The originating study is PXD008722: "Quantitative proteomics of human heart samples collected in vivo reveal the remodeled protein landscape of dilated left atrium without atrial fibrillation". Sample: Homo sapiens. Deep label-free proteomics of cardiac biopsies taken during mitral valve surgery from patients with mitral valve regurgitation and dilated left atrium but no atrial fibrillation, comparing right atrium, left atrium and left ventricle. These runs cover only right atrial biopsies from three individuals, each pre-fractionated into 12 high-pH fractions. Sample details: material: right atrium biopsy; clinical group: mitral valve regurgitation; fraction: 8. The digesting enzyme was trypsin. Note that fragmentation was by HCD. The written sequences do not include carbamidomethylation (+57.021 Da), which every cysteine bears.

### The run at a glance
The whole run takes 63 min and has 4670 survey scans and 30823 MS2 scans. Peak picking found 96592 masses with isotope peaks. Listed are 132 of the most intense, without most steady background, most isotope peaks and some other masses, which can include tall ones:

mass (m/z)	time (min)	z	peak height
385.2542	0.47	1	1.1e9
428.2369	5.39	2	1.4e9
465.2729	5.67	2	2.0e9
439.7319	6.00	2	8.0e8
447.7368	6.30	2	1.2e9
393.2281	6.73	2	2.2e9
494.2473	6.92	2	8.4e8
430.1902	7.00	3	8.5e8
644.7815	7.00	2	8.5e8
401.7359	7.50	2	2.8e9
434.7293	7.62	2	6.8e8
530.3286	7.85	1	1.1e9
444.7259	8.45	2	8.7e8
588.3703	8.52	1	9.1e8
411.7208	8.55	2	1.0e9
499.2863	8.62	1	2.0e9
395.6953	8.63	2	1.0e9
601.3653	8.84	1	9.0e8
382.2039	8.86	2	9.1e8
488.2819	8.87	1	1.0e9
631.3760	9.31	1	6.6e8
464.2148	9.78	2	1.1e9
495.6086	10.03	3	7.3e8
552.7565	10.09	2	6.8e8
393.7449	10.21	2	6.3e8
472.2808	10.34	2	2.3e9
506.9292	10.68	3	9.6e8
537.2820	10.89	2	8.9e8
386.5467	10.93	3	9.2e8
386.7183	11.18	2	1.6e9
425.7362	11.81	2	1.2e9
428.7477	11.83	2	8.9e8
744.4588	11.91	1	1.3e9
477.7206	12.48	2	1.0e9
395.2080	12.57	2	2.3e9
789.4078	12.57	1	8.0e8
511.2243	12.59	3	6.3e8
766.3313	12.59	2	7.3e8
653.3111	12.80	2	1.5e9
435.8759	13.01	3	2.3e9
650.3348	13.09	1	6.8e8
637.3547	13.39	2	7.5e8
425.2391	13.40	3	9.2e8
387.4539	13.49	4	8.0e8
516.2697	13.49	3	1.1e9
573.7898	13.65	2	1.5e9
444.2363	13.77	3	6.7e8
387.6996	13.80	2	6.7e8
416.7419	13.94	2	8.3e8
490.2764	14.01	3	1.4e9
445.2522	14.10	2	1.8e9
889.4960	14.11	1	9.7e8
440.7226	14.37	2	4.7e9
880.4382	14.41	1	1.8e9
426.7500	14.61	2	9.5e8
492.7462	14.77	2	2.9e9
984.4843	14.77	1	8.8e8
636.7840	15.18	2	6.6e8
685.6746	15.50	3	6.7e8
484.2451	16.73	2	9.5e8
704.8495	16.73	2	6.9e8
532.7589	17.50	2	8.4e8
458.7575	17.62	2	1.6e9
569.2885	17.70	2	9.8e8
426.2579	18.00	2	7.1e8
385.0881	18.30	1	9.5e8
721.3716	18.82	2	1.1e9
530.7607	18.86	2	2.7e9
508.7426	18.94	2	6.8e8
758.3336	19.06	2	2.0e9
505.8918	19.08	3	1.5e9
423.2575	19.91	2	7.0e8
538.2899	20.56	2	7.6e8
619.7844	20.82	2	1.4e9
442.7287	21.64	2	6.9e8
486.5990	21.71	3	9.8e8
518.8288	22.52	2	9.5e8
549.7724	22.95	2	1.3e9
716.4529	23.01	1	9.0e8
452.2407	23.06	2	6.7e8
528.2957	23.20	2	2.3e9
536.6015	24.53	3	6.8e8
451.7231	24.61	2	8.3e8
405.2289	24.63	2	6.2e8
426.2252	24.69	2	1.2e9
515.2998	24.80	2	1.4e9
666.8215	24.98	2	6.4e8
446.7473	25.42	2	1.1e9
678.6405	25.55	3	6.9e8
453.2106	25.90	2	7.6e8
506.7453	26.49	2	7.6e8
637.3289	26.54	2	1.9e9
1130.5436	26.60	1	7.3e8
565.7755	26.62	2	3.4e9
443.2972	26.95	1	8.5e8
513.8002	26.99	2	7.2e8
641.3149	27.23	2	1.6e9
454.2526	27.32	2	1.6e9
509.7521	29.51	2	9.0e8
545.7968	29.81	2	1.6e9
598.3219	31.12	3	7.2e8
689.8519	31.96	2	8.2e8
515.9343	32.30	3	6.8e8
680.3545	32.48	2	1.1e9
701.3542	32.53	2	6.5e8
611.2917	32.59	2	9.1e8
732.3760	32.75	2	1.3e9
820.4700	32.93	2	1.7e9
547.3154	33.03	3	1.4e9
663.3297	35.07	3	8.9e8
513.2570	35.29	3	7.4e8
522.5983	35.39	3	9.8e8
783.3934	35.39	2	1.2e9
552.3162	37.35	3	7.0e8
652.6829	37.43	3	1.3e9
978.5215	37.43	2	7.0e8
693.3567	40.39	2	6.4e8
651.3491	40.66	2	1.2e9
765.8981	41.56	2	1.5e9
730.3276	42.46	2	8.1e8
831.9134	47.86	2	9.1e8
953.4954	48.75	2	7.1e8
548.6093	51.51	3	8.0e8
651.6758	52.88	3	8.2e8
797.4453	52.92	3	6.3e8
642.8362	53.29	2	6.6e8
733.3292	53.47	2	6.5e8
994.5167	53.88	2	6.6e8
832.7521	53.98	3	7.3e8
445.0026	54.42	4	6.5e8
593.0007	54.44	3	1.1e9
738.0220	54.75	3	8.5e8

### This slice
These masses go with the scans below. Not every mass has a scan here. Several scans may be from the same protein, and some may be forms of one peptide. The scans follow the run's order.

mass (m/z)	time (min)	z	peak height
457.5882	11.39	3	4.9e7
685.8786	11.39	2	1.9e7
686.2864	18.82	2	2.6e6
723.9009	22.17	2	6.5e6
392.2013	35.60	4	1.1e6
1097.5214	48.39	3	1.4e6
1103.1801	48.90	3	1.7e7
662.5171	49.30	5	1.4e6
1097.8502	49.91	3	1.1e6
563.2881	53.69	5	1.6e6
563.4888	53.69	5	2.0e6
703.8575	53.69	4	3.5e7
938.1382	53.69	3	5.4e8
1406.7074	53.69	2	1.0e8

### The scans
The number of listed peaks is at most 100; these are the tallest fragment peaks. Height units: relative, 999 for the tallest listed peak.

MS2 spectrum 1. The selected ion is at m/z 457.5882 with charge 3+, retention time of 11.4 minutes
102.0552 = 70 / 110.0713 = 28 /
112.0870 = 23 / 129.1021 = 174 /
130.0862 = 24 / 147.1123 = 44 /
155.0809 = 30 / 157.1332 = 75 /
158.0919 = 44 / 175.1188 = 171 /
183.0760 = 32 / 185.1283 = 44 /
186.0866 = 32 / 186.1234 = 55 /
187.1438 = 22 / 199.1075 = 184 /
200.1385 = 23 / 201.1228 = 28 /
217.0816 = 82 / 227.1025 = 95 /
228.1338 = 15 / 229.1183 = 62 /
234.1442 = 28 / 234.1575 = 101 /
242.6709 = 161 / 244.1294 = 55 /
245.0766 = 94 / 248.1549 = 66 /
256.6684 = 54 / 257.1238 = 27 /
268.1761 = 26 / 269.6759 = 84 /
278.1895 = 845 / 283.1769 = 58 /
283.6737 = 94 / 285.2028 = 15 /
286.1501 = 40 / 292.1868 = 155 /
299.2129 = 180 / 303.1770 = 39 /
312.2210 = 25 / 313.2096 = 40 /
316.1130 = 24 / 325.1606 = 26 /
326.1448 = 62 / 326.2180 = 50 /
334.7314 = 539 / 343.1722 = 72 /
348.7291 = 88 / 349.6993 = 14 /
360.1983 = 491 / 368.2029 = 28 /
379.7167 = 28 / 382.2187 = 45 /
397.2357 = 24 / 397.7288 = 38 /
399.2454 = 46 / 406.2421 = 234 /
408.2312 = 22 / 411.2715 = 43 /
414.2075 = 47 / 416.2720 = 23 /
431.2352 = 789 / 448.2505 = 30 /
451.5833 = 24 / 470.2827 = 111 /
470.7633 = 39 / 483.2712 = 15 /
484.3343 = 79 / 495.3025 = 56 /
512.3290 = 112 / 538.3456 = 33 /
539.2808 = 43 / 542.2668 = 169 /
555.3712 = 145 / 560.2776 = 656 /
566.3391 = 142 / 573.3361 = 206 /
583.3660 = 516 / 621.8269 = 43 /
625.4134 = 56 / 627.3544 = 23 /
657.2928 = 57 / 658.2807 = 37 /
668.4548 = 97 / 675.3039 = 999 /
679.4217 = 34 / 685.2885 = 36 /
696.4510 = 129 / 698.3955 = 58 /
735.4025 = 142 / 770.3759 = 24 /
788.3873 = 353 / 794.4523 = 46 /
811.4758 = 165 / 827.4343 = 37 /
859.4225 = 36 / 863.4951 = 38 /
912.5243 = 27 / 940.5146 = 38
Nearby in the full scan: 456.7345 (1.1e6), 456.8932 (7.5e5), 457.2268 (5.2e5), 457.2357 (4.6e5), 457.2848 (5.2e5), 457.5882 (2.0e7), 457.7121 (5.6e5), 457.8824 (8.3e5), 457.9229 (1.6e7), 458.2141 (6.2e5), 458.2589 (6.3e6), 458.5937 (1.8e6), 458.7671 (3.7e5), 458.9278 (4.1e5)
Top candidate: KRNLALDEAGQR - near certain
Peak identities: 102.0552 imm. E | 112.0870 imm. R-NH3 | 157.1332 LA-CO internal | 158.0919 y1-NH3 | 175.1188 y1 | 185.1283 LA internal | 186.0866 GQ internal | 200.1385 NL-CO internal | 201.1228 LD-CO internal | 217.0816 DE-CO internal | 228.1338 NL internal | 229.1183 LD internal | 245.0766 DE internal | 248.1549 b4-NH3^2+ | 256.6684 b4^2+ | 257.1238 AGQ internal | 268.1761 b2-NH3 | 283.6737 b5-NH3^2+ | 285.2028 b2 | 286.1501 y2-NH3 | 292.1868 b5^2+ | 303.1770 y2 | 316.1130 DEA internal | 343.1722 y3-NH3 | 348.7291 b6^2+ | 360.1983 y3 | 382.2187 b3-NH3 | 397.2357 b7-H2O^2+ | 397.7288 b7-NH3^2+ | 399.2454 b3 | 406.2421 b7^2+ | 414.2075 y4-NH3 | 431.2352 y4 | 451.5833 parent-H2O^3+ | 470.7633 b8^2+ | 484.3343 a4 | 495.3025 b4-NH3 | 512.3290 b4 | 542.2668 y5-H2O | 555.3712 a5 | 560.2776 y5 | 566.3391 b5-NH3 | 583.3660 b5 | 621.8269 y11^2+ | 657.2928 y6-H2O | 658.2807 y6-NH3 | 668.4548 a6 | 675.3039 y6 | 679.4217 b6-NH3 | 696.4510 b6 | 770.3759 y7-H2O | 788.3873 y7 | 794.4523 b7-NH3 | 811.4758 b7 | 859.4225 y8 | 912.5243 a8 | 940.5146 b8

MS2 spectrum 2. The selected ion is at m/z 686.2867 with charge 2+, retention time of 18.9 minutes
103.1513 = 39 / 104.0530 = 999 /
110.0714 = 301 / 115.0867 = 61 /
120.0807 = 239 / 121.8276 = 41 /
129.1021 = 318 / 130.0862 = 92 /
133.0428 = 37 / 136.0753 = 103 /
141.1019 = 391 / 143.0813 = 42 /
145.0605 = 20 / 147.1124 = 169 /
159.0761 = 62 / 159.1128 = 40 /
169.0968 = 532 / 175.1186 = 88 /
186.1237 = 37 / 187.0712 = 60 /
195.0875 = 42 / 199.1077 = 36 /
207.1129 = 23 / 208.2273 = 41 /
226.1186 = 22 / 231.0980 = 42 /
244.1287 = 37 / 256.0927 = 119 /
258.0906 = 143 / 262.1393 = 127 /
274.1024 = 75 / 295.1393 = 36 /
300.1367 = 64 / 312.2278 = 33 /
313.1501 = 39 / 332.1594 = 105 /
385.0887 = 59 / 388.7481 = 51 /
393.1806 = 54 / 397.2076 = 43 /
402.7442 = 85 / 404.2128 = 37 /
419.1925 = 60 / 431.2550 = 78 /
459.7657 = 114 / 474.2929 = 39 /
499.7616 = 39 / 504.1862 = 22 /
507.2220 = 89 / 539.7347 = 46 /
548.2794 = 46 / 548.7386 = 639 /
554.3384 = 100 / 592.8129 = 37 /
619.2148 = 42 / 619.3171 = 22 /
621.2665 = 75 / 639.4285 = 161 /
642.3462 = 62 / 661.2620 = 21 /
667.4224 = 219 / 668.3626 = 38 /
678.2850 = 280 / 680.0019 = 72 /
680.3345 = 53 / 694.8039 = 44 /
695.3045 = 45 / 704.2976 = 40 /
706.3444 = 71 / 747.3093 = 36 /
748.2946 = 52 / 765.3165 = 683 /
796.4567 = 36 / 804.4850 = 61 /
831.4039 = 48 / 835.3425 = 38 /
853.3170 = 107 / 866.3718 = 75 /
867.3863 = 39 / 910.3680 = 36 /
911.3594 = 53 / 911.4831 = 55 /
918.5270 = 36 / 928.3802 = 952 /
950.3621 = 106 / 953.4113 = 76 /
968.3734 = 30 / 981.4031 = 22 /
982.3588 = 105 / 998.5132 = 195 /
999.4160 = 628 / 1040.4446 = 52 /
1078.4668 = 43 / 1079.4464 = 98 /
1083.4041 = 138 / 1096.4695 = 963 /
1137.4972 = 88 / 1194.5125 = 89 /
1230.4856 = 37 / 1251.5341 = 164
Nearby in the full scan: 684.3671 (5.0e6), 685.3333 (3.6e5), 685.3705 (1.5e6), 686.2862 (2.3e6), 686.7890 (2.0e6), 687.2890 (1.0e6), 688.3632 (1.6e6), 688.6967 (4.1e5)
Top candidate: GSMPAYSGNNMDK - near certain
Peak identities: 104.0530 imm. M | 129.1021 y1-H2O | 130.0862 y1-NH3 | 136.0753 imm. Y | 141.1019 PA-CO internal | 145.0605 b2 | 147.1124 y1 | 169.0968 PA internal | 244.1287 y2-H2O | 258.0906 b3-H2O | 262.1393 y2 | 300.1367 MPA internal | 332.1594 PAY internal | 393.1806 y3 | 419.1925 PAYS internal | 507.2220 y4 | 539.7347 y10-H2O^2+ | 548.7386 y10^2+ | 621.2665 y5 | 661.2620 y6-NH3 | 678.2850 y6 | 747.3093 y7-H2O | 748.2946 y7-NH3 | 765.3165 y7 | 910.3680 y8-H2O | 911.3594 y8-NH3 | 928.3802 y8 | 981.4031 y9-H2O | 999.4160 y9 | 1078.4668 y10-H2O | 1079.4464 y10-NH3 | 1096.4695 y10

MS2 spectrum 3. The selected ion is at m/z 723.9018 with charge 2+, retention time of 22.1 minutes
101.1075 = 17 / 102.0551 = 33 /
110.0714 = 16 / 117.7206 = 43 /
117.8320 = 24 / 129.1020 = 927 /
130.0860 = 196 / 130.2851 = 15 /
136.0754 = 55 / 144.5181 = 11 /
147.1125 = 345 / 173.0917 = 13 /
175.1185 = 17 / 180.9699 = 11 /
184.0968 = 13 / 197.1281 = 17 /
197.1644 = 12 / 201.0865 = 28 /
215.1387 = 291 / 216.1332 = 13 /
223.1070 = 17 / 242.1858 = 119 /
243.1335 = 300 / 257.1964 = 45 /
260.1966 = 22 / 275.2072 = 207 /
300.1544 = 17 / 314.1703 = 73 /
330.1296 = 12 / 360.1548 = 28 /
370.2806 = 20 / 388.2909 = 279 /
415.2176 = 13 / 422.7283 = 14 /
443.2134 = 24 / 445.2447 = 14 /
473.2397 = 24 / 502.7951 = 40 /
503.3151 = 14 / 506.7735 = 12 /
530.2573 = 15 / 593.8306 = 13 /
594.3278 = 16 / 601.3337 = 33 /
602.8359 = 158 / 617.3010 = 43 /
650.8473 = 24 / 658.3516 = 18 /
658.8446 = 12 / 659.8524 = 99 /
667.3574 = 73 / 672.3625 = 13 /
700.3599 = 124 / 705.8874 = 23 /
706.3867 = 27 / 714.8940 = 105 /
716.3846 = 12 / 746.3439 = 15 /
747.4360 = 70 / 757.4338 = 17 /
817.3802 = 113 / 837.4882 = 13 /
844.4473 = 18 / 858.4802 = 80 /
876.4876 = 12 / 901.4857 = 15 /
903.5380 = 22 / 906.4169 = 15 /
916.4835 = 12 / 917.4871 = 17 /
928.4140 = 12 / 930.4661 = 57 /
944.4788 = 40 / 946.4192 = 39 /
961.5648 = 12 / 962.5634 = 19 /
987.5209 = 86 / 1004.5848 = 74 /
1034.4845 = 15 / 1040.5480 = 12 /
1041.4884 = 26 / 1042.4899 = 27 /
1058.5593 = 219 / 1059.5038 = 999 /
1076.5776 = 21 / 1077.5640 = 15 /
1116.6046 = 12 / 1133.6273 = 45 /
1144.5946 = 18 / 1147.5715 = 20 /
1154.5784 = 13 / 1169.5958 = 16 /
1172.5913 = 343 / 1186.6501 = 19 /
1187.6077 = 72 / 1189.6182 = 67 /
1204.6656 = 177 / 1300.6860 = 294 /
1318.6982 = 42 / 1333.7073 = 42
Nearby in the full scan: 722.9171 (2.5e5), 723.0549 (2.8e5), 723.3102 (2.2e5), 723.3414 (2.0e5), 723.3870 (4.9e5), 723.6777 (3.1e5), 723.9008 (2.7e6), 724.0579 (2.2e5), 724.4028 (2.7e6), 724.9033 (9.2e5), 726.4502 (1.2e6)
Top candidate: LEAQ(deam)TRPFDLKK - near certain
Peak identities: 101.1075 imm. K | 102.0551 imm. E | 129.1020 y1-H2O | 130.0860 y1-NH3 | 147.1125 y1 | 173.0917 EA-CO internal | 201.0865 EA internal | 215.1387 a2 | 242.1858 LK internal | 243.1335 b2 | 257.1964 y2-H2O | 275.2072 y2 | 314.1703 b3 | 330.1296 EAQ(deam) internal | 360.1548 PFD internal | 370.2806 y3-H2O | 388.2909 y3 | 415.2176 a4 | 443.2134 b4 | 473.2397 PFDL internal | 502.7951 y8^2+ | 503.3151 y4 | 530.2573 b9^2+ | 593.8306 y10-H2O^2+ | 594.3278 y10-NH3^2+ | 601.3337 PFDLK internal | 602.8359 y10^2+ | 650.8473 b11^2+ | 658.3516 y11-H2O^2+ | 658.8446 y11-NH3^2+ | 667.3574 y11^2+ | 672.3625 a6 | 700.3599 b6 | 714.8940 parent-H2O^2+ | 747.4360 y6 | 903.5380 y7 | 916.4835 a8 | 944.4788 b8 | 1004.5848 y8 | 1041.4884 b9-H2O | 1042.4899 b9-NH3 | 1059.5038 b9 | 1116.6046 y9-NH3 | 1133.6273 y9 | 1144.5946 a10 | 1154.5784 b10-H2O | 1172.5913 b10 | 1186.6501 y10-H2O | 1204.6656 y10 | 1300.6860 b11 | 1333.7073 y11

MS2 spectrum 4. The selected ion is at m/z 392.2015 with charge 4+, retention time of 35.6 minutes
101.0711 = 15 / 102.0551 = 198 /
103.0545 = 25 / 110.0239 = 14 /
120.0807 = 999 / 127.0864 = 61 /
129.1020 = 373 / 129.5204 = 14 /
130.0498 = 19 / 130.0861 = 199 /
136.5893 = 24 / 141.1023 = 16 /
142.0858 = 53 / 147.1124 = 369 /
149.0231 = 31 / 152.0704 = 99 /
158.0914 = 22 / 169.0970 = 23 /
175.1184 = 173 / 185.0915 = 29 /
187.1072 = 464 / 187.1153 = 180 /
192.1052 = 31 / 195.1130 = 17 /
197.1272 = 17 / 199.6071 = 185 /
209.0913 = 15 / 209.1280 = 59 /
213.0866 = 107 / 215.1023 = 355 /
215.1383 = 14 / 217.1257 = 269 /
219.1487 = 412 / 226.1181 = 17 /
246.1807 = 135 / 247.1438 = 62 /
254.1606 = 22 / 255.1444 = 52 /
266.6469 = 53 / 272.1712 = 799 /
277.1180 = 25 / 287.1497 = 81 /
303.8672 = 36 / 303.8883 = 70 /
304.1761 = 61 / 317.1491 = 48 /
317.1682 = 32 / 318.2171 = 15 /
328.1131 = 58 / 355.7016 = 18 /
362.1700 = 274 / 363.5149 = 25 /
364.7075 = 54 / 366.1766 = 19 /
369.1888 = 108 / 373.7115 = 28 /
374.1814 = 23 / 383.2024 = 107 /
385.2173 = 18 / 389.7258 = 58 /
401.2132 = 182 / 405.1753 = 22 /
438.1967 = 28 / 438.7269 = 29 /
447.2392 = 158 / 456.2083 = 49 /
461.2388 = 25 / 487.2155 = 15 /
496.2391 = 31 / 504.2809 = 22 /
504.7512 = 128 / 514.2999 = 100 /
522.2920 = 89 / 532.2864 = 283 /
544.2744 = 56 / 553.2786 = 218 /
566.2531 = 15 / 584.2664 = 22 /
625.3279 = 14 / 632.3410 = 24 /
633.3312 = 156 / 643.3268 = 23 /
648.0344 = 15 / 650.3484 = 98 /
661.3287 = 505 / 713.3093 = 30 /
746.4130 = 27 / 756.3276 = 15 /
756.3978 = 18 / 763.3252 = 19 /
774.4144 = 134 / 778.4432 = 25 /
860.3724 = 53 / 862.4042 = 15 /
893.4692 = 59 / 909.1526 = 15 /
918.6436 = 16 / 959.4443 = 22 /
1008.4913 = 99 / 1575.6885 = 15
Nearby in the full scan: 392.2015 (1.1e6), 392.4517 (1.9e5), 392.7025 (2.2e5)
Top candidate: DVFVPDDKQEFVK - near certain
Peak identities: 101.0711 imm. Q | 102.0551 imm. E | 120.0807 imm. F | 129.1020 y1-H2O | 130.0861 y1-NH3 | 147.1124 y1 | 185.0915 PD-CO internal | 187.1072 a2 | 197.1272 y3^2+ | 213.0866 PD internal | 215.1023 b2 | 219.1487 VF-CO internal | 246.1807 y2 | 247.1438 VF internal | 277.1180 EF internal | 317.1682 y5-NH3^2+ | 328.1131 PDD internal | 362.1700 b3 | 369.1888 y9^3+ | 389.7258 y6^2+ | 405.1753 QEF internal | 438.7269 y7-NH3^2+ | 447.2392 y7^2+ | 456.2083 PDDK internal | 461.2388 b4 | 487.2155 DDKQ internal | 496.2391 y8-NH3^2+ | 504.2809 y4-H2O | 504.7512 y8^2+ | 522.2920 y4 | 544.2744 y9-H2O^2+ | 553.2786 y9^2+ | 584.2664 PDDKQ internal | 632.3410 y5-H2O | 650.3484 y5 | 713.3093 PDDKQE internal | 778.4432 y6 | 893.4692 y7 | 1008.4913 y8
Likely interfering peptide: FRIDELEPR [z=3] - 175.1184 y1 | 272.1712 y2 | 304.1761 b2 | 401.2132 y3 | 514.2999 y4 | 532.2864 b4 | 661.3287 b5 | 774.4144 b6

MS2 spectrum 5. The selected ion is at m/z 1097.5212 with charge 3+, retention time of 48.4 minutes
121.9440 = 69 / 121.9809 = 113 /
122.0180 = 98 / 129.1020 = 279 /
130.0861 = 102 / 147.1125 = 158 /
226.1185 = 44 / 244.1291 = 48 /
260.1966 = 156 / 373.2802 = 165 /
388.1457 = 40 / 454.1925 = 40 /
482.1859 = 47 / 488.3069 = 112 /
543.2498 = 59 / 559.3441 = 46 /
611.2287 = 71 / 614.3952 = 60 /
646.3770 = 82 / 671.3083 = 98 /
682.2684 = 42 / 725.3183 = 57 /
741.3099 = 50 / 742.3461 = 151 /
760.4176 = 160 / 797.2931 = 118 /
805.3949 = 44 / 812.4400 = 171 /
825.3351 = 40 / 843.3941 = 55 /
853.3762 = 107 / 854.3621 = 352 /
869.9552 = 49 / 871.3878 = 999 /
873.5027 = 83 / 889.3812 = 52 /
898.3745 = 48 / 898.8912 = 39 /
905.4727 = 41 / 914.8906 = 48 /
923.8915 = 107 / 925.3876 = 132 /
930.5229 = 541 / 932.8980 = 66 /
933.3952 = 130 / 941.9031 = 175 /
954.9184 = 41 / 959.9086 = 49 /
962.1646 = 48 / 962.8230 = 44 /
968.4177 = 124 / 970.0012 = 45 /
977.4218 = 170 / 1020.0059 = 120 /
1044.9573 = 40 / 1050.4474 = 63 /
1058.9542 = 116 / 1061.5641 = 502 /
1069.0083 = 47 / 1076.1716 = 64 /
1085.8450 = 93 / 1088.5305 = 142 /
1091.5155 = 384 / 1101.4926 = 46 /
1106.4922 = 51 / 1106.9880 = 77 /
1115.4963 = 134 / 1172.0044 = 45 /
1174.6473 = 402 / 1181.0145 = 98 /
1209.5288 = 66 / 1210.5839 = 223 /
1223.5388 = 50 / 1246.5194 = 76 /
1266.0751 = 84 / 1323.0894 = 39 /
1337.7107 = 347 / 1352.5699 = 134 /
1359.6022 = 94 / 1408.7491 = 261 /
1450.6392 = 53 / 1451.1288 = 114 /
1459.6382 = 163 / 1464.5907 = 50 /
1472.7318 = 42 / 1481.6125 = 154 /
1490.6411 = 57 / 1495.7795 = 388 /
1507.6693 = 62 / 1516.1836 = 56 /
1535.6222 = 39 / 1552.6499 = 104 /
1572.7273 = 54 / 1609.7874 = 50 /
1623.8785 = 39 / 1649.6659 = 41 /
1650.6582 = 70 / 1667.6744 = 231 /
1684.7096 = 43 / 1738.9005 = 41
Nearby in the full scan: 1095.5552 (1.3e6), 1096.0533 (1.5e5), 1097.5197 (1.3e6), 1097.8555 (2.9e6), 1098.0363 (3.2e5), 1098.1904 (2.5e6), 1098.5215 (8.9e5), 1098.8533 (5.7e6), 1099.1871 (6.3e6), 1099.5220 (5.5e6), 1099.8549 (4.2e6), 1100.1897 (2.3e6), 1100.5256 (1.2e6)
Top candidate: QREEQAEPD(-h2o)GTEEADKSAYLMGLNSADLLK - toss-up; QREEQAEPDGT(-h2o)EEADKSAYLMGLNSADLLK - long shot; QREEQAEPDGTE(-h2o)EADKSAYLMGLNSADLLK - long shot
These differ only in where the modification sits.
Peak identities (top candidate): 129.1020 y1-H2O | 130.0861 y1-NH3 | 147.1125 y1 | 244.1291 DK internal | 260.1966 y2 | 373.2802 y3 | 388.1457 NSAD internal | 482.1859 PD(-h2o)GTE internal | 488.3069 y4 | 543.2498 b4 | 559.3441 y5 | 611.2287 PD(-h2o)GTEE internal | 646.3770 y6 | 671.3083 b5 | 725.3183 b6-NH3 | 741.3099 b13^2+ | 742.3461 b6 | 760.4176 y7 | 812.4400 y15^2+ | 825.3351 b15-H2O^2+ | 843.3941 a7 | 853.3762 b7-H2O | 854.3621 b7-NH3 | 869.9552 y16^2+ | 871.3878 b7 | 873.5027 y8 | 889.3812 b16-H2O^2+ | 905.4727 y17^2+ | 930.5229 y9 | 932.8980 b17-H2O^2+ | 933.3952 b17-NH3^2+ | 941.9031 b17^2+ | 968.4177 b18-H2O^2+ | 970.0012 y18^2+ | 977.4218 b18^2+ | 1050.4474 b19-NH3^2+ | 1058.9542 b19^2+ | 1061.5641 y10 | 1091.5155 parent-H2O^3+ | 1106.4922 b20-H2O^2+ | 1106.9880 b20-NH3^2+ | 1115.4963 b20^2+ | 1172.0044 b21-H2O^2+ | 1174.6473 y11 | 1181.0145 b21^2+ | 1209.5288 b22^2+ | 1210.5839 y23^2+ | 1266.0751 b23^2+ | 1323.0894 b24^2+ | 1337.7107 y12 | 1352.5699 b12 | 1408.7491 y13 | 1450.6392 b27-H2O^2+ | 1451.1288 b27-NH3^2+ | 1459.6382 b27^2+ | 1464.5907 b13-NH3 | 1481.6125 b13 | 1495.7795 y14 | 1507.6693 b28-NH3^2+ | 1516.1836 b28^2+ | 1535.6222 b14-NH3 | 1552.6499 b14 | 1572.7273 b29^2+ | 1623.8785 y15 | 1649.6659 b15-H2O | 1650.6582 b15-NH3 | 1667.6744 b15 | 1738.9005 y16

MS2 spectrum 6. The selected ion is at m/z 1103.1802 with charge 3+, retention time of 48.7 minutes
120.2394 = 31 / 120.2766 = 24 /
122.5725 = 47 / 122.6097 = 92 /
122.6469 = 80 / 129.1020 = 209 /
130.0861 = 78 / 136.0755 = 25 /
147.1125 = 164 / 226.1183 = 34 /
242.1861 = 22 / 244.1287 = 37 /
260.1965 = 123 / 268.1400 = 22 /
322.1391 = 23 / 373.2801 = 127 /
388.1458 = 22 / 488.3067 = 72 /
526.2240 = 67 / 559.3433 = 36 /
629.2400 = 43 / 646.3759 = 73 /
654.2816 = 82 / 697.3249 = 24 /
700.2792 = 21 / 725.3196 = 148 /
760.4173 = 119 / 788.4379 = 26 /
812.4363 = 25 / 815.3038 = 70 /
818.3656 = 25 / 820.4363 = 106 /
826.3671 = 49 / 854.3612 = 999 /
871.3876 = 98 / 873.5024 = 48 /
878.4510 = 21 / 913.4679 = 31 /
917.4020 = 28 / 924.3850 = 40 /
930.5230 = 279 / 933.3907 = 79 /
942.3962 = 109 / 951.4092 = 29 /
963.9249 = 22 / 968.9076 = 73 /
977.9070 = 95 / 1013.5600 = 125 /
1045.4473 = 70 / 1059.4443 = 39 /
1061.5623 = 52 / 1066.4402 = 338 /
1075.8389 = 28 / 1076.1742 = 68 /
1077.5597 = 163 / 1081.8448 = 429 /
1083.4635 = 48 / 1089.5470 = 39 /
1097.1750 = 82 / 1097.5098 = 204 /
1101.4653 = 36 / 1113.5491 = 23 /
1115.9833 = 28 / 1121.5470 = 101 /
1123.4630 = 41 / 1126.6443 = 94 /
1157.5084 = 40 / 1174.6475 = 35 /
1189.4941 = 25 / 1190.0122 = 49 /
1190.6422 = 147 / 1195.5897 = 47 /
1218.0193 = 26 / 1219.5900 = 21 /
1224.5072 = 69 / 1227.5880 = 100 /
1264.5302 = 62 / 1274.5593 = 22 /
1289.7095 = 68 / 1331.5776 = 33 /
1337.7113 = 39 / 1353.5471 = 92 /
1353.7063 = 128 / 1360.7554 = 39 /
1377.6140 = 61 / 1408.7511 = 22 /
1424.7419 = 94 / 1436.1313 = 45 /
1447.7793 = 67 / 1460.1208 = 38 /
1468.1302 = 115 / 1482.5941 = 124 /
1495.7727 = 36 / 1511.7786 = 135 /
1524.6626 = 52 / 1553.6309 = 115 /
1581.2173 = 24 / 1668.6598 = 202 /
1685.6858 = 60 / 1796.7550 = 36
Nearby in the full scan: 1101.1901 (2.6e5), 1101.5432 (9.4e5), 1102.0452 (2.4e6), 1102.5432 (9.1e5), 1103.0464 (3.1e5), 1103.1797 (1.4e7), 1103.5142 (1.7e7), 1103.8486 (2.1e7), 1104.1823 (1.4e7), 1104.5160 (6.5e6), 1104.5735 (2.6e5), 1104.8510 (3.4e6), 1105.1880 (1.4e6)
Top candidate: (pyro)-QREEQAEPDGTEEADKSAYLM(ox)GLNSADLLK - near certain
Peak identities: 129.1020 y1-H2O | 130.0861 y1-NH3 | 136.0755 imm. Y | 147.1125 y1 | 242.1861 y2-H2O | 244.1287 DK internal | 260.1965 y2 | 268.1400 b2 | 322.1391 SAY internal | 373.2801 y3 | 388.1458 NSAD internal | 488.3067 y4 | 526.2240 b4 | 559.3433 y5 | 629.2400 PDGTEE internal | 646.3759 y6 | 654.2816 b5 | 697.3249 a6 | 725.3196 b6 | 760.4173 y7 | 788.4379 y15-CH4SO^2+ | 820.4363 y15^2+ | 826.3671 a7 | 854.3612 b7 | 873.5024 y8 | 913.4679 y17^2+ | 930.5230 y9 | 942.3962 b17^2+ | 951.4092 b8 | 968.9076 b18-H2O^2+ | 977.9070 b18^2+ | 1013.5600 y10-CH4SO | 1059.4443 b19^2+ | 1066.4402 b9 | 1077.5597 y10 | 1081.8448 parent-CH4SO^3+ | 1089.5470 y21-CH4SO^2+ | 1097.1750 parent-H2O^3+ | 1097.5098 parent-NH3^3+ | 1115.9833 b20^2+ | 1121.5470 y21^2+ | 1123.4630 b10 | 1126.6443 y11-CH4SO | 1190.6422 y11 | 1195.5897 y23-CH4SO^2+ | 1218.0193 b22^2+ | 1224.5072 b11 | 1227.5880 y23^2+ | 1274.5593 b23^2+ | 1289.7095 y12-CH4SO | 1331.5776 b24^2+ | 1353.5471 b12 | 1353.7063 y12 | 1424.7419 y13 | 1447.7793 y14-CH4SO | 1468.1302 b27^2+ | 1482.5941 b13 | 1511.7786 y14 | 1524.6626 b28^2+ | 1553.6309 b14 | 1581.2173 b29^2+ | 1668.6598 b15 | 1796.7550 b16

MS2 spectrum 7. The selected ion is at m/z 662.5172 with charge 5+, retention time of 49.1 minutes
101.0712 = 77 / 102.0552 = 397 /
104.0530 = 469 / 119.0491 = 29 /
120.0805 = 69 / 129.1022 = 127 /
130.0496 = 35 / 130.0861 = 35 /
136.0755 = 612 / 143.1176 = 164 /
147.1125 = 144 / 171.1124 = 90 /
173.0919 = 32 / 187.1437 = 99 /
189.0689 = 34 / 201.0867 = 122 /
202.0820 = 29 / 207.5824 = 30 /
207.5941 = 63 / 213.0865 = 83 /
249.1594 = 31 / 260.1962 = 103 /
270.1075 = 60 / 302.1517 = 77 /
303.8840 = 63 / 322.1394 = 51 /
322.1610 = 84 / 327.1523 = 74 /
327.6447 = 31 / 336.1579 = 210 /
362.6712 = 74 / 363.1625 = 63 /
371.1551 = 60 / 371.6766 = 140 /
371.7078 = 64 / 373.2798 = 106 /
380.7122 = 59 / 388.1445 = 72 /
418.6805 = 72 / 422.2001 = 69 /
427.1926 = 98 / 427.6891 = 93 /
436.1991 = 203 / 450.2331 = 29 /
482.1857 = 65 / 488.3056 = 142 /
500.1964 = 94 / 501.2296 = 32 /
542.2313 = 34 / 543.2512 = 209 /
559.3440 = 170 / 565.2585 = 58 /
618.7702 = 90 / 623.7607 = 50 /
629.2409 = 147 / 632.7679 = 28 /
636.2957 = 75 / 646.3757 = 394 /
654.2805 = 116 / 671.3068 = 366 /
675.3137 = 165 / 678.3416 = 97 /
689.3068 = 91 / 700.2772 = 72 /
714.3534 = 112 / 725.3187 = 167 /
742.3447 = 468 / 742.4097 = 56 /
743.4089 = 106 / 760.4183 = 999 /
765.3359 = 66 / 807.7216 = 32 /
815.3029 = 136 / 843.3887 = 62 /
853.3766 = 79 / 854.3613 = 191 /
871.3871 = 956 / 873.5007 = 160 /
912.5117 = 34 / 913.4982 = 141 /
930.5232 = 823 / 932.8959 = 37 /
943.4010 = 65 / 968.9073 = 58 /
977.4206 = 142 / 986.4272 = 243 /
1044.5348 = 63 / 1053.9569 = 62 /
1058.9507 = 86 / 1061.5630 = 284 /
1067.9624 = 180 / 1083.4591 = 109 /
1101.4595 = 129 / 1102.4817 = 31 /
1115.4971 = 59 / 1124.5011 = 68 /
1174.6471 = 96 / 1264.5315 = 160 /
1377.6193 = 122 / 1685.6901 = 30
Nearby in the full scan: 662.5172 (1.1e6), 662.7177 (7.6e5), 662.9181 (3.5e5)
Compared with scan 6, this peptide measures about 1.03 Da heavier. Recurring here: that scan's y2, y3, y4, y5, y6, y7, y8 and y9.
Top candidate: QREEQAEPDGTEEADKSAYLMGLNSADLLK - near certain
Peak identities: 101.0712 a1 | 102.0552 imm. E | 104.0530 imm. M | 129.1022 y1-H2O | 130.0861 y1-NH3 | 136.0755 imm. Y | 143.1176 GL-CO internal | 147.1125 y1 | 171.1124 GL internal | 173.0919 AE-CO internal | 187.1437 y3^2+ | 189.0689 MG internal | 201.0867 AE internal | 202.0820 NS internal | 213.0865 PD internal | 260.1962 y2 | 270.1075 PDG internal | 302.1517 LMG internal | 322.1394 SAY internal | 327.1523 b5-H2O^2+ | 327.6447 b5-NH3^2+ | 336.1579 b5^2+ | 362.6712 b6-H2O^2+ | 363.1625 b6-NH3^2+ | 371.1551 PDGT internal | 371.6766 b6^2+ | 371.7078 y7-H2O^2+ | 373.2798 y3 | 380.7122 y7^2+ | 388.1445 NSAD internal | 427.1926 b7-H2O^2+ | 427.6891 b7-NH3^2+ | 436.1991 b7^2+ | 450.2331 KSAY internal | 488.3056 y4 | 500.1964 PDGTE internal | 543.2512 b4 | 559.3440 y5 | 629.2409 PDGTEE internal | 646.3757 y6 | 654.2805 b5-NH3 | 671.3068 b5 | 714.3534 a6 | 725.3187 b6-NH3 | 742.3447 b6 | 742.4097 y7-H2O | 760.4183 y7 | 843.3887 a7 | 853.3766 b7-H2O | 854.3613 b7-NH3 | 871.3871 b7 | 873.5007 y8 | 912.5117 y9-H2O | 913.4982 y9-NH3 | 930.5232 y9 | 977.4206 b18-H2O^2+ | 986.4272 b18^2+ | 1044.5348 y10-NH3 | 1058.9507 b19-H2O^2+ | 1061.5630 y10 | 1067.9624 b19^2+ | 1083.4591 b9 | 1115.4971 b20-H2O^2+ | 1124.5011 b20^2+ | 1174.6471 y11 | 1685.6901 b15

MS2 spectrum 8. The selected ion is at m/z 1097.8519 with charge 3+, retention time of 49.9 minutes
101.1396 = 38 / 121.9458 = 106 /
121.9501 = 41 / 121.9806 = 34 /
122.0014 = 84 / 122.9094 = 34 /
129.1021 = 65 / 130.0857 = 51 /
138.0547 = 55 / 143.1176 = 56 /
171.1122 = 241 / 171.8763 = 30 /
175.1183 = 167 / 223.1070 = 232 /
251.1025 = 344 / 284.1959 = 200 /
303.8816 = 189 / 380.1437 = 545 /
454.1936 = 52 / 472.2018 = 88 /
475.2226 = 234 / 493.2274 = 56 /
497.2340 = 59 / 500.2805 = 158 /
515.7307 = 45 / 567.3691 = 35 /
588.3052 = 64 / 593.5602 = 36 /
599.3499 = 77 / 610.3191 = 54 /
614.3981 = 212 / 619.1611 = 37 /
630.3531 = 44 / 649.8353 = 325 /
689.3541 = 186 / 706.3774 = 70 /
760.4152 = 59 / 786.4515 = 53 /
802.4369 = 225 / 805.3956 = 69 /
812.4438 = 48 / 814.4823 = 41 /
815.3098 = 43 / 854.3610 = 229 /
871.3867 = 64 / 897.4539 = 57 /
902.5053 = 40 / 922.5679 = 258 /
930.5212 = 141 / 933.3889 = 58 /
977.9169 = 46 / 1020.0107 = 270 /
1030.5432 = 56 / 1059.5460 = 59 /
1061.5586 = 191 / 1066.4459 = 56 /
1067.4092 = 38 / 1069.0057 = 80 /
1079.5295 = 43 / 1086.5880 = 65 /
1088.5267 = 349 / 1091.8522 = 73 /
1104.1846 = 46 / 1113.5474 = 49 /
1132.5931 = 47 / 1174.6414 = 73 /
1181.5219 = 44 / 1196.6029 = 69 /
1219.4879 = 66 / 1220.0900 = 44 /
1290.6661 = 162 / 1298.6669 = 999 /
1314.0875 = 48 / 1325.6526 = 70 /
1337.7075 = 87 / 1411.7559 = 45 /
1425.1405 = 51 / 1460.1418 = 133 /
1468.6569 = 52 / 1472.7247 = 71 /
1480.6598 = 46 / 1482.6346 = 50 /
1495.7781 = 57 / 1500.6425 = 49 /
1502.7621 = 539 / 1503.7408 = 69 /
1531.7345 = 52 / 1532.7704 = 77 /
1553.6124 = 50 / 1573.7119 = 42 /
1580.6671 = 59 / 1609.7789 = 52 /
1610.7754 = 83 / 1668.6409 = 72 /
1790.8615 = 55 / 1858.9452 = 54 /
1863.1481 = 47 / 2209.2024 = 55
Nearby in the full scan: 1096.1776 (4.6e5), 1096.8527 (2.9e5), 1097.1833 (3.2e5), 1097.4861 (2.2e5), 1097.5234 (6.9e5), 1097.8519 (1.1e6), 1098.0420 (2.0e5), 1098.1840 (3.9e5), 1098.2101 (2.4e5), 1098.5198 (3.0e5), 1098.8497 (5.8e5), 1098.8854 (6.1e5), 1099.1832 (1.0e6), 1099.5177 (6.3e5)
Top candidate: Q(-nh3)REEQAEPDGTEEADKSAYLMGLNSADLLK - long shot; QREEQ(-nh3)AEPDGTEEADKSAYLMGLNSADLLK - long shot
These differ only in where the modification sits.
Peak identities (top candidate): 129.1021 y1-H2O | 130.0857 y1-NH3 | 760.4152 y7 | 812.4438 y15^2+ | 854.3610 b7 | 930.5212 y9 | 933.3889 b8-H2O | 977.9169 b18^2+ | 1061.5586 y10 | 1066.4459 b9 | 1091.8522 parent-H2O^3+ | 1113.5474 y21^2+ | 1174.6414 y11 | 1181.5219 b21^2+ | 1337.7075 y12 | 1460.1418 b27^2+ | 1495.7781 y14 | 1553.6124 b14 | 1668.6409 b15

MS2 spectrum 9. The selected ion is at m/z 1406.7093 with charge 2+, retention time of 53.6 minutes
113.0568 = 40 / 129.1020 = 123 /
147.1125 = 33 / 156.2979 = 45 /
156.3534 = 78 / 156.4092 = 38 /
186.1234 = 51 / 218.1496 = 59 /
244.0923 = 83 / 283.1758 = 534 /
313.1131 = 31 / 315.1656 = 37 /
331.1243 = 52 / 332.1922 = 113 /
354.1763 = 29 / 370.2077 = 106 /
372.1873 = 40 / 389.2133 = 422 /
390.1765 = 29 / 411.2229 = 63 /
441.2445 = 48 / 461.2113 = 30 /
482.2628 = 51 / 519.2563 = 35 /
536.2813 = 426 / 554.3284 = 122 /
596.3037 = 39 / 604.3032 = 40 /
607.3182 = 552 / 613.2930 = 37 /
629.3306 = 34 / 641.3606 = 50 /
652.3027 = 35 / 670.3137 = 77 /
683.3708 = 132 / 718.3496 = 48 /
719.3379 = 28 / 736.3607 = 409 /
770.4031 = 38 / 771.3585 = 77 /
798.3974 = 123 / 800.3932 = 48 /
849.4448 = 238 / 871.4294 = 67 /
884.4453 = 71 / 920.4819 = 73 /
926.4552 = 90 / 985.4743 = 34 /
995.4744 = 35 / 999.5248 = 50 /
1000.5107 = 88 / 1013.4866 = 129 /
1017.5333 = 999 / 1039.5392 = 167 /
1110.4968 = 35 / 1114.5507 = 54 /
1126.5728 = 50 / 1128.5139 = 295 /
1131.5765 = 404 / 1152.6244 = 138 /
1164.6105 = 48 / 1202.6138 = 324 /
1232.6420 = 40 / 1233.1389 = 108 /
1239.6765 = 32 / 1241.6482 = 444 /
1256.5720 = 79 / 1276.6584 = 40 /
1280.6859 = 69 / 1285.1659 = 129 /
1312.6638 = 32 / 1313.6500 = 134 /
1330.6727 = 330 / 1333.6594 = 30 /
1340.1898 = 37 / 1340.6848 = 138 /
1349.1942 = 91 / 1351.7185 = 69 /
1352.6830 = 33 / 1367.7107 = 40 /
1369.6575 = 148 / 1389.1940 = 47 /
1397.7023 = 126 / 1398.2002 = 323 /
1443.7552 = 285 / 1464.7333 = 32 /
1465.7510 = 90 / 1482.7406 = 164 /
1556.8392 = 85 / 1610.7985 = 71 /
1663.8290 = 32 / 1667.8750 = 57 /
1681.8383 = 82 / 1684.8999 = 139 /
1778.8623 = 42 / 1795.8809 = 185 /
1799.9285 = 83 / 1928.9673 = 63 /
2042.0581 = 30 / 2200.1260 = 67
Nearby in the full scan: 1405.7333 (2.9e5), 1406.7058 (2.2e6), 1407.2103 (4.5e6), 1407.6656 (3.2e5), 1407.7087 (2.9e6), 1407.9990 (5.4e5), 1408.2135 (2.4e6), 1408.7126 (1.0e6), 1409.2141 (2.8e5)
Top candidate: DQSPGKGTLEDQIIQANPALEAFGNAK - near certain
Peak identities: 129.1020 y1-H2O | 147.1125 y1 | 186.1234 GK internal | 218.1496 y2 | 244.0923 b2 | 283.1758 PGK internal | 313.1131 b3-H2O | 315.1656 y3-NH3 | 331.1243 b3 | 332.1922 y3 | 354.1763 ANPA internal | 370.2077 SPGK internal | 372.1873 y4-NH3 | 389.2133 y4 | 390.1765 AFGN internal | 411.2229 PALE internal | 441.2445 PGKGT internal | 482.2628 PALEA internal | 519.2563 y5-NH3 | 536.2813 y5 | 554.3284 PGKGTL internal | 607.3182 y6 | 613.2930 b6 | 629.3306 PALEAF internal | 652.3027 b7-H2O | 670.3137 b7 | 718.3496 y7-H2O | 719.3379 y7-NH3 | 736.3607 y7 | 770.4031 y15-NH3^2+ | 771.3585 b8 | 849.4448 y8 | 884.4453 b9 | 920.4819 y9 | 995.4744 b10-H2O | 999.5248 y10-H2O | 1000.5107 y10-NH3 | 1013.4866 b10 | 1017.5333 y10 | 1110.4968 b11-H2O | 1114.5507 y11-NH3 | 1128.5139 b11 | 1131.5765 y11 | 1164.6105 y22^2+ | 1202.6138 y12 | 1232.6420 y24-H2O^2+ | 1233.1389 y24-NH3^2+ | 1241.6482 y24^2+ | 1256.5720 b12 | 1276.6584 y25-NH3^2+ | 1285.1659 y25^2+ | 1312.6638 y13-H2O | 1313.6500 y13-NH3 | 1330.6727 y13 | 1333.6594 b26^2+ | 1340.1898 y26-H2O^2+ | 1340.6848 y26-NH3^2+ | 1349.1942 y26^2+ | 1369.6575 b13 | 1397.7023 parent-H2O^2+ | 1398.2002 parent-NH3^2+ | 1443.7552 y14 | 1464.7333 b14-H2O | 1482.7406 b14 | 1556.8392 y15 | 1610.7985 b15 | 1663.8290 b16-H2O | 1667.8750 y16-NH3 | 1681.8383 b16 | 1684.8999 y16 | 1778.8623 b17-NH3 | 1795.8809 b17 | 1799.9285 y17 | 1928.9673 y18 | 2042.0581 y19 | 2200.1260 y21

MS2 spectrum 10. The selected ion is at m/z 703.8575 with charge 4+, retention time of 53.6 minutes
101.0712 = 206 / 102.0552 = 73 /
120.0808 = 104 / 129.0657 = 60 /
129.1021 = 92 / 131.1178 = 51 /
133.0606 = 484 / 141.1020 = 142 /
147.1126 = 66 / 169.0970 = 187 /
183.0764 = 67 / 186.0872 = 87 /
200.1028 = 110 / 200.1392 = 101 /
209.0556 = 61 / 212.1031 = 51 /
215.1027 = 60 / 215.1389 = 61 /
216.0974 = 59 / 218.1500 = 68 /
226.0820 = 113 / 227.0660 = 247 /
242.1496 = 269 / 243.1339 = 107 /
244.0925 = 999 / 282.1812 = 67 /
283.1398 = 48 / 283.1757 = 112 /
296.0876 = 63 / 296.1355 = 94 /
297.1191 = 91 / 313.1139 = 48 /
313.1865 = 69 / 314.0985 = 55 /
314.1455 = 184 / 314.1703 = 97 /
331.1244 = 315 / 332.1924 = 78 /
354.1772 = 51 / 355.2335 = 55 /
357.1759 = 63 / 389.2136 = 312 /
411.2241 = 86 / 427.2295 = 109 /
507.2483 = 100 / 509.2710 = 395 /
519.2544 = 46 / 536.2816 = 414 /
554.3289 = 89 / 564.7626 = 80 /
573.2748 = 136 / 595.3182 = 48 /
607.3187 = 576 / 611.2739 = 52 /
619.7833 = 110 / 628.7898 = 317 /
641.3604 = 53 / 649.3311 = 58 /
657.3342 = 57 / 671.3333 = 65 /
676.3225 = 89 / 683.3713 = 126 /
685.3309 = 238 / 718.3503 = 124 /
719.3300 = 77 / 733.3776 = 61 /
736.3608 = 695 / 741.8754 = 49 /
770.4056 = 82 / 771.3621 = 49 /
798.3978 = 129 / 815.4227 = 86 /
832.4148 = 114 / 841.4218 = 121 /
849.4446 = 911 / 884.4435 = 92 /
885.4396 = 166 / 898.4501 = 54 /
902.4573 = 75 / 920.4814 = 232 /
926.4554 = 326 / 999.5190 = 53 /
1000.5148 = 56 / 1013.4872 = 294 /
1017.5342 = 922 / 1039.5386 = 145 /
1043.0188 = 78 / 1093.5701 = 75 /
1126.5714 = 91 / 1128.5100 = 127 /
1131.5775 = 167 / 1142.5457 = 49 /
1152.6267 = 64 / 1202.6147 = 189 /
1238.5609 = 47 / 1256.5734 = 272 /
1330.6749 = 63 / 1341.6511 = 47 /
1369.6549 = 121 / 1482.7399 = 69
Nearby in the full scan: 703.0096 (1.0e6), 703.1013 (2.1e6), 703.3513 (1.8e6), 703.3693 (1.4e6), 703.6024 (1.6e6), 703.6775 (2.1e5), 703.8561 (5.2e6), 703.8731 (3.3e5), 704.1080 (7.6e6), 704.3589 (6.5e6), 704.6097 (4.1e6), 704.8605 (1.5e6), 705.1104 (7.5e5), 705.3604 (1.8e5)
The same neutral mass as scan 9, in a different charge state and at about the same time. Shared peaks include scan 9's y6, y7, y8, y9, y10, y11, y12 and y13.
Top candidate: DQSPGKGTLEDQIIQANPALEAFGNAK - near certain
Peak identities: 101.0712 imm. Q | 102.0552 imm. E | 120.0808 imm. F | 129.1021 y1-H2O | 141.1020 PA-CO internal | 147.1126 y1 | 169.0970 PA internal | 186.0872 AN internal | 200.1028 QA internal | 200.1392 y2-H2O | 212.1031 NP internal | 215.1389 TL internal | 216.0974 a2 | 218.1500 y2 | 226.0820 b2-H2O | 227.0660 b2-NH3 | 242.1496 QI internal | 243.1339 LE internal | 244.0925 b2 | 282.1812 PAL internal | 283.1398 ANP internal | 283.1757 PGK internal | 313.1139 b3-H2O | 313.1865 IQA internal | 314.0985 b3-NH3 | 314.1455 QAN internal | 314.1703 ALE internal | 331.1244 b3 | 332.1924 y3 | 354.1772 ANPA internal | 355.2335 QII internal | 357.1759 DQI internal | 389.2136 y4 | 411.2241 PALE internal | 427.2295 IQAN internal | 507.2483 b10^2+ | 509.2710 y10^2+ | 519.2544 y5-NH3 | 536.2816 y5 | 554.3289 PGKGTL internal | 564.7626 b11^2+ | 607.3187 y6 | 619.7833 b12-H2O^2+ | 628.7898 b12^2+ | 676.3225 b13-H2O^2+ | 685.3309 b13^2+ | 718.3503 y7-H2O | 719.3300 y7-NH3 | 736.3608 y7 | 741.8754 b14^2+ | 770.4056 y15-NH3^2+ | 771.3621 b8 | 832.4148 y8-NH3 | 841.4218 b16^2+ | 849.4446 y8 | 884.4435 b9 | 898.4501 b17^2+ | 920.4814 y9 | 999.5190 y10-H2O | 1000.5148 y10-NH3 | 1013.4872 b10 | 1017.5342 y10 | 1128.5100 b11 | 1131.5775 y11 | 1202.6147 y12 | 1238.5609 b12-H2O | 1256.5734 b12 | 1330.6749 y13 | 1369.6549 b13 | 1482.7399 b14

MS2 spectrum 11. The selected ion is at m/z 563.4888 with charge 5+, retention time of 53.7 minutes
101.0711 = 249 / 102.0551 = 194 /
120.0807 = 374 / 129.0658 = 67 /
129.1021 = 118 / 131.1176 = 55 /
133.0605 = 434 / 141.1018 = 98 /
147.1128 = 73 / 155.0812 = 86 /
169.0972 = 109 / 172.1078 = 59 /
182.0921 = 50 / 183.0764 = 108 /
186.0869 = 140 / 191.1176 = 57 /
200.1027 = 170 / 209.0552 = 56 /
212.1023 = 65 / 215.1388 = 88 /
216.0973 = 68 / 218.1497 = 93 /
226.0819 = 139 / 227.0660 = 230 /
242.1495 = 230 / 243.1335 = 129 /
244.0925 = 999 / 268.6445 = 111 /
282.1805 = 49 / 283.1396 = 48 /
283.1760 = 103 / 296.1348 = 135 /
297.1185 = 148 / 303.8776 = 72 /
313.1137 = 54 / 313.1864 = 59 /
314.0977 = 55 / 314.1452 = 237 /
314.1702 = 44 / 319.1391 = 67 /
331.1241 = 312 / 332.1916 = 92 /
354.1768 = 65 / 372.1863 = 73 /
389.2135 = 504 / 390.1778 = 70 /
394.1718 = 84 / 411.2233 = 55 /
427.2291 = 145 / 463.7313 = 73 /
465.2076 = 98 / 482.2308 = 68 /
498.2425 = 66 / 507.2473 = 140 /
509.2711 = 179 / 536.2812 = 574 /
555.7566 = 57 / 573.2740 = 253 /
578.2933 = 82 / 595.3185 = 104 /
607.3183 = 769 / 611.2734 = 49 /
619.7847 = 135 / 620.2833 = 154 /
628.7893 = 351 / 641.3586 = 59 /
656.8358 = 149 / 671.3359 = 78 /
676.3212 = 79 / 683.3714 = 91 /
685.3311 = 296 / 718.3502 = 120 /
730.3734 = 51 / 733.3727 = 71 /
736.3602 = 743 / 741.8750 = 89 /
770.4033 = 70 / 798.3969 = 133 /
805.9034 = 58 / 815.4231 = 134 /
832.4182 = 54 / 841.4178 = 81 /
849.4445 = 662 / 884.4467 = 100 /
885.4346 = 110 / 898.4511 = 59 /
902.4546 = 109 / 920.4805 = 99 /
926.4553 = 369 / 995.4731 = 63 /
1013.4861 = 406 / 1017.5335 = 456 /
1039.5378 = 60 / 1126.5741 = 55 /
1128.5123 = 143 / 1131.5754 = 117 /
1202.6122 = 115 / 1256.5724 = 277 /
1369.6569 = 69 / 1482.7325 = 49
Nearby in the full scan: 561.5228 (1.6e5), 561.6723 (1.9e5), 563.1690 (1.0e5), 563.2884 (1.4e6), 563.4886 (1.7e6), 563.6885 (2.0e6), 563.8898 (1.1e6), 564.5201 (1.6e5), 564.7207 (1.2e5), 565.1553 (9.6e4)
Top candidate: DQSPGKGTLEDQIIQANPALEAFGNAK via the M+1 peak - near certain
Peak identities: 101.0711 imm. Q | 102.0551 imm. E | 120.0807 imm. F | 129.1021 y1-H2O | 141.1018 PA-CO internal | 147.1128 y1 | 155.0812 PG internal | 169.0972 PA internal | 172.1078 QA-CO internal | 186.0869 AN internal | 200.1027 QA internal | 212.1023 NP internal | 215.1388 TL internal | 216.0973 a2 | 218.1497 y2 | 226.0819 b2-H2O | 227.0660 b2-NH3 | 242.1495 QI internal | 243.1335 LE internal | 244.0925 b2 | 268.6445 y5^2+ | 282.1805 PAL internal | 283.1396 ANP internal | 283.1760 PGK internal | 313.1137 b3-H2O | 313.1864 IQA internal | 314.0977 b3-NH3 | 314.1452 QAN internal | 314.1702 ALE internal | 319.1391 FGN internal | 331.1241 b3 | 332.1916 y3 | 354.1768 ANPA internal | 372.1863 y4-NH3 | 389.2135 y4 | 390.1778 AFGN internal | 411.2233 PALE internal | 427.2291 IQAN internal | 498.2425 b10-H2O^2+ | 507.2473 b10^2+ | 509.2711 y10^2+ | 536.2812 y5 | 555.7566 b11-H2O^2+ | 607.3183 y6 | 619.7847 b12-H2O^2+ | 620.2833 b12-H2O^2+ 13C | 628.7893 b12^2+ | 656.8358 y13-H2O^2+ | 676.3212 b13-H2O^2+ | 685.3311 b13^2+ | 718.3502 y7-H2O | 736.3602 y7 | 741.8750 b14^2+ | 770.4033 y15-NH3^2+ | 805.9034 b15^2+ | 832.4182 y8-NH3 | 841.4178 b16^2+ | 849.4445 y8 | 884.4467 b9 | 898.4511 b17^2+ | 920.4805 y9 | 995.4731 b10-H2O | 1013.4861 b10 | 1017.5335 y10 | 1128.5123 b11 | 1131.5754 y11 | 1202.6122 y12 | 1256.5724 b12 | 1369.6569 b13 | 1482.7325 b14

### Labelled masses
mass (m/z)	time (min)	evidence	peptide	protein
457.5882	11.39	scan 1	KRNLALDEAGQR	CYBRD1
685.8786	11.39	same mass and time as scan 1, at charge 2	KRNLALDEAGQR	CYBRD1
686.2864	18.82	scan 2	GSMPAYSGNNMDK	CYBRD1
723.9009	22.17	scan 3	LEAQ(deam)TRPFDLKK	MYH7
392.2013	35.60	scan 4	DVFVPDDKQEFVK	MYH7
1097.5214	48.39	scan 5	QREEQAEPD(-h2o)GTEEADKSAYLMGLNSADLLK (site uncertain)	MYH7
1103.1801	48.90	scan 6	(pyro)-QREEQAEPDGTEEADKSAYLM(ox)GLNSADLLK	MYH7
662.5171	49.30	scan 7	QREEQAEPDGTEEADKSAYLMGLNSADLLK	MYH7
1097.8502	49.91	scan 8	Q(-nh3)REEQAEPDGTEEADKSAYLMGLNSADLLK (only a guess)	MYH7, if the peptide is right
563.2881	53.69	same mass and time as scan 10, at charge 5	DQSPGKGTLEDQIIQANPALEAFGNAK	MYH7
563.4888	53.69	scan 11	DQSPGKGTLEDQIIQANPALEAFGNAK via the M+1 peak	MYH7
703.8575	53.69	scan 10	DQSPGKGTLEDQIIQANPALEAFGNAK	MYH7
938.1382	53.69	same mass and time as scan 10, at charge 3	DQSPGKGTLEDQIIQANPALEAFGNAK	MYH7
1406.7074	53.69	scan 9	DQSPGKGTLEDQIIQANPALEAFGNAK	MYH7

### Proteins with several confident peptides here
- Scans 1 and 2: 2 peptides of Plasma membrane ascorbate-dependent reductase CYBRD1 (CYBRD1, Q53TN4). These scans cover residues 247-259 and 272-283 of its 286 residues.
- Scans 3, 4, 5, 6, 7, 9, 10 and 11: 4 peptides of Myosin-7 (MYH7, P12883). These scans cover residues 24-48, 208-234 and 368-397 of its 1935 residues. Scan 8 may belong here too.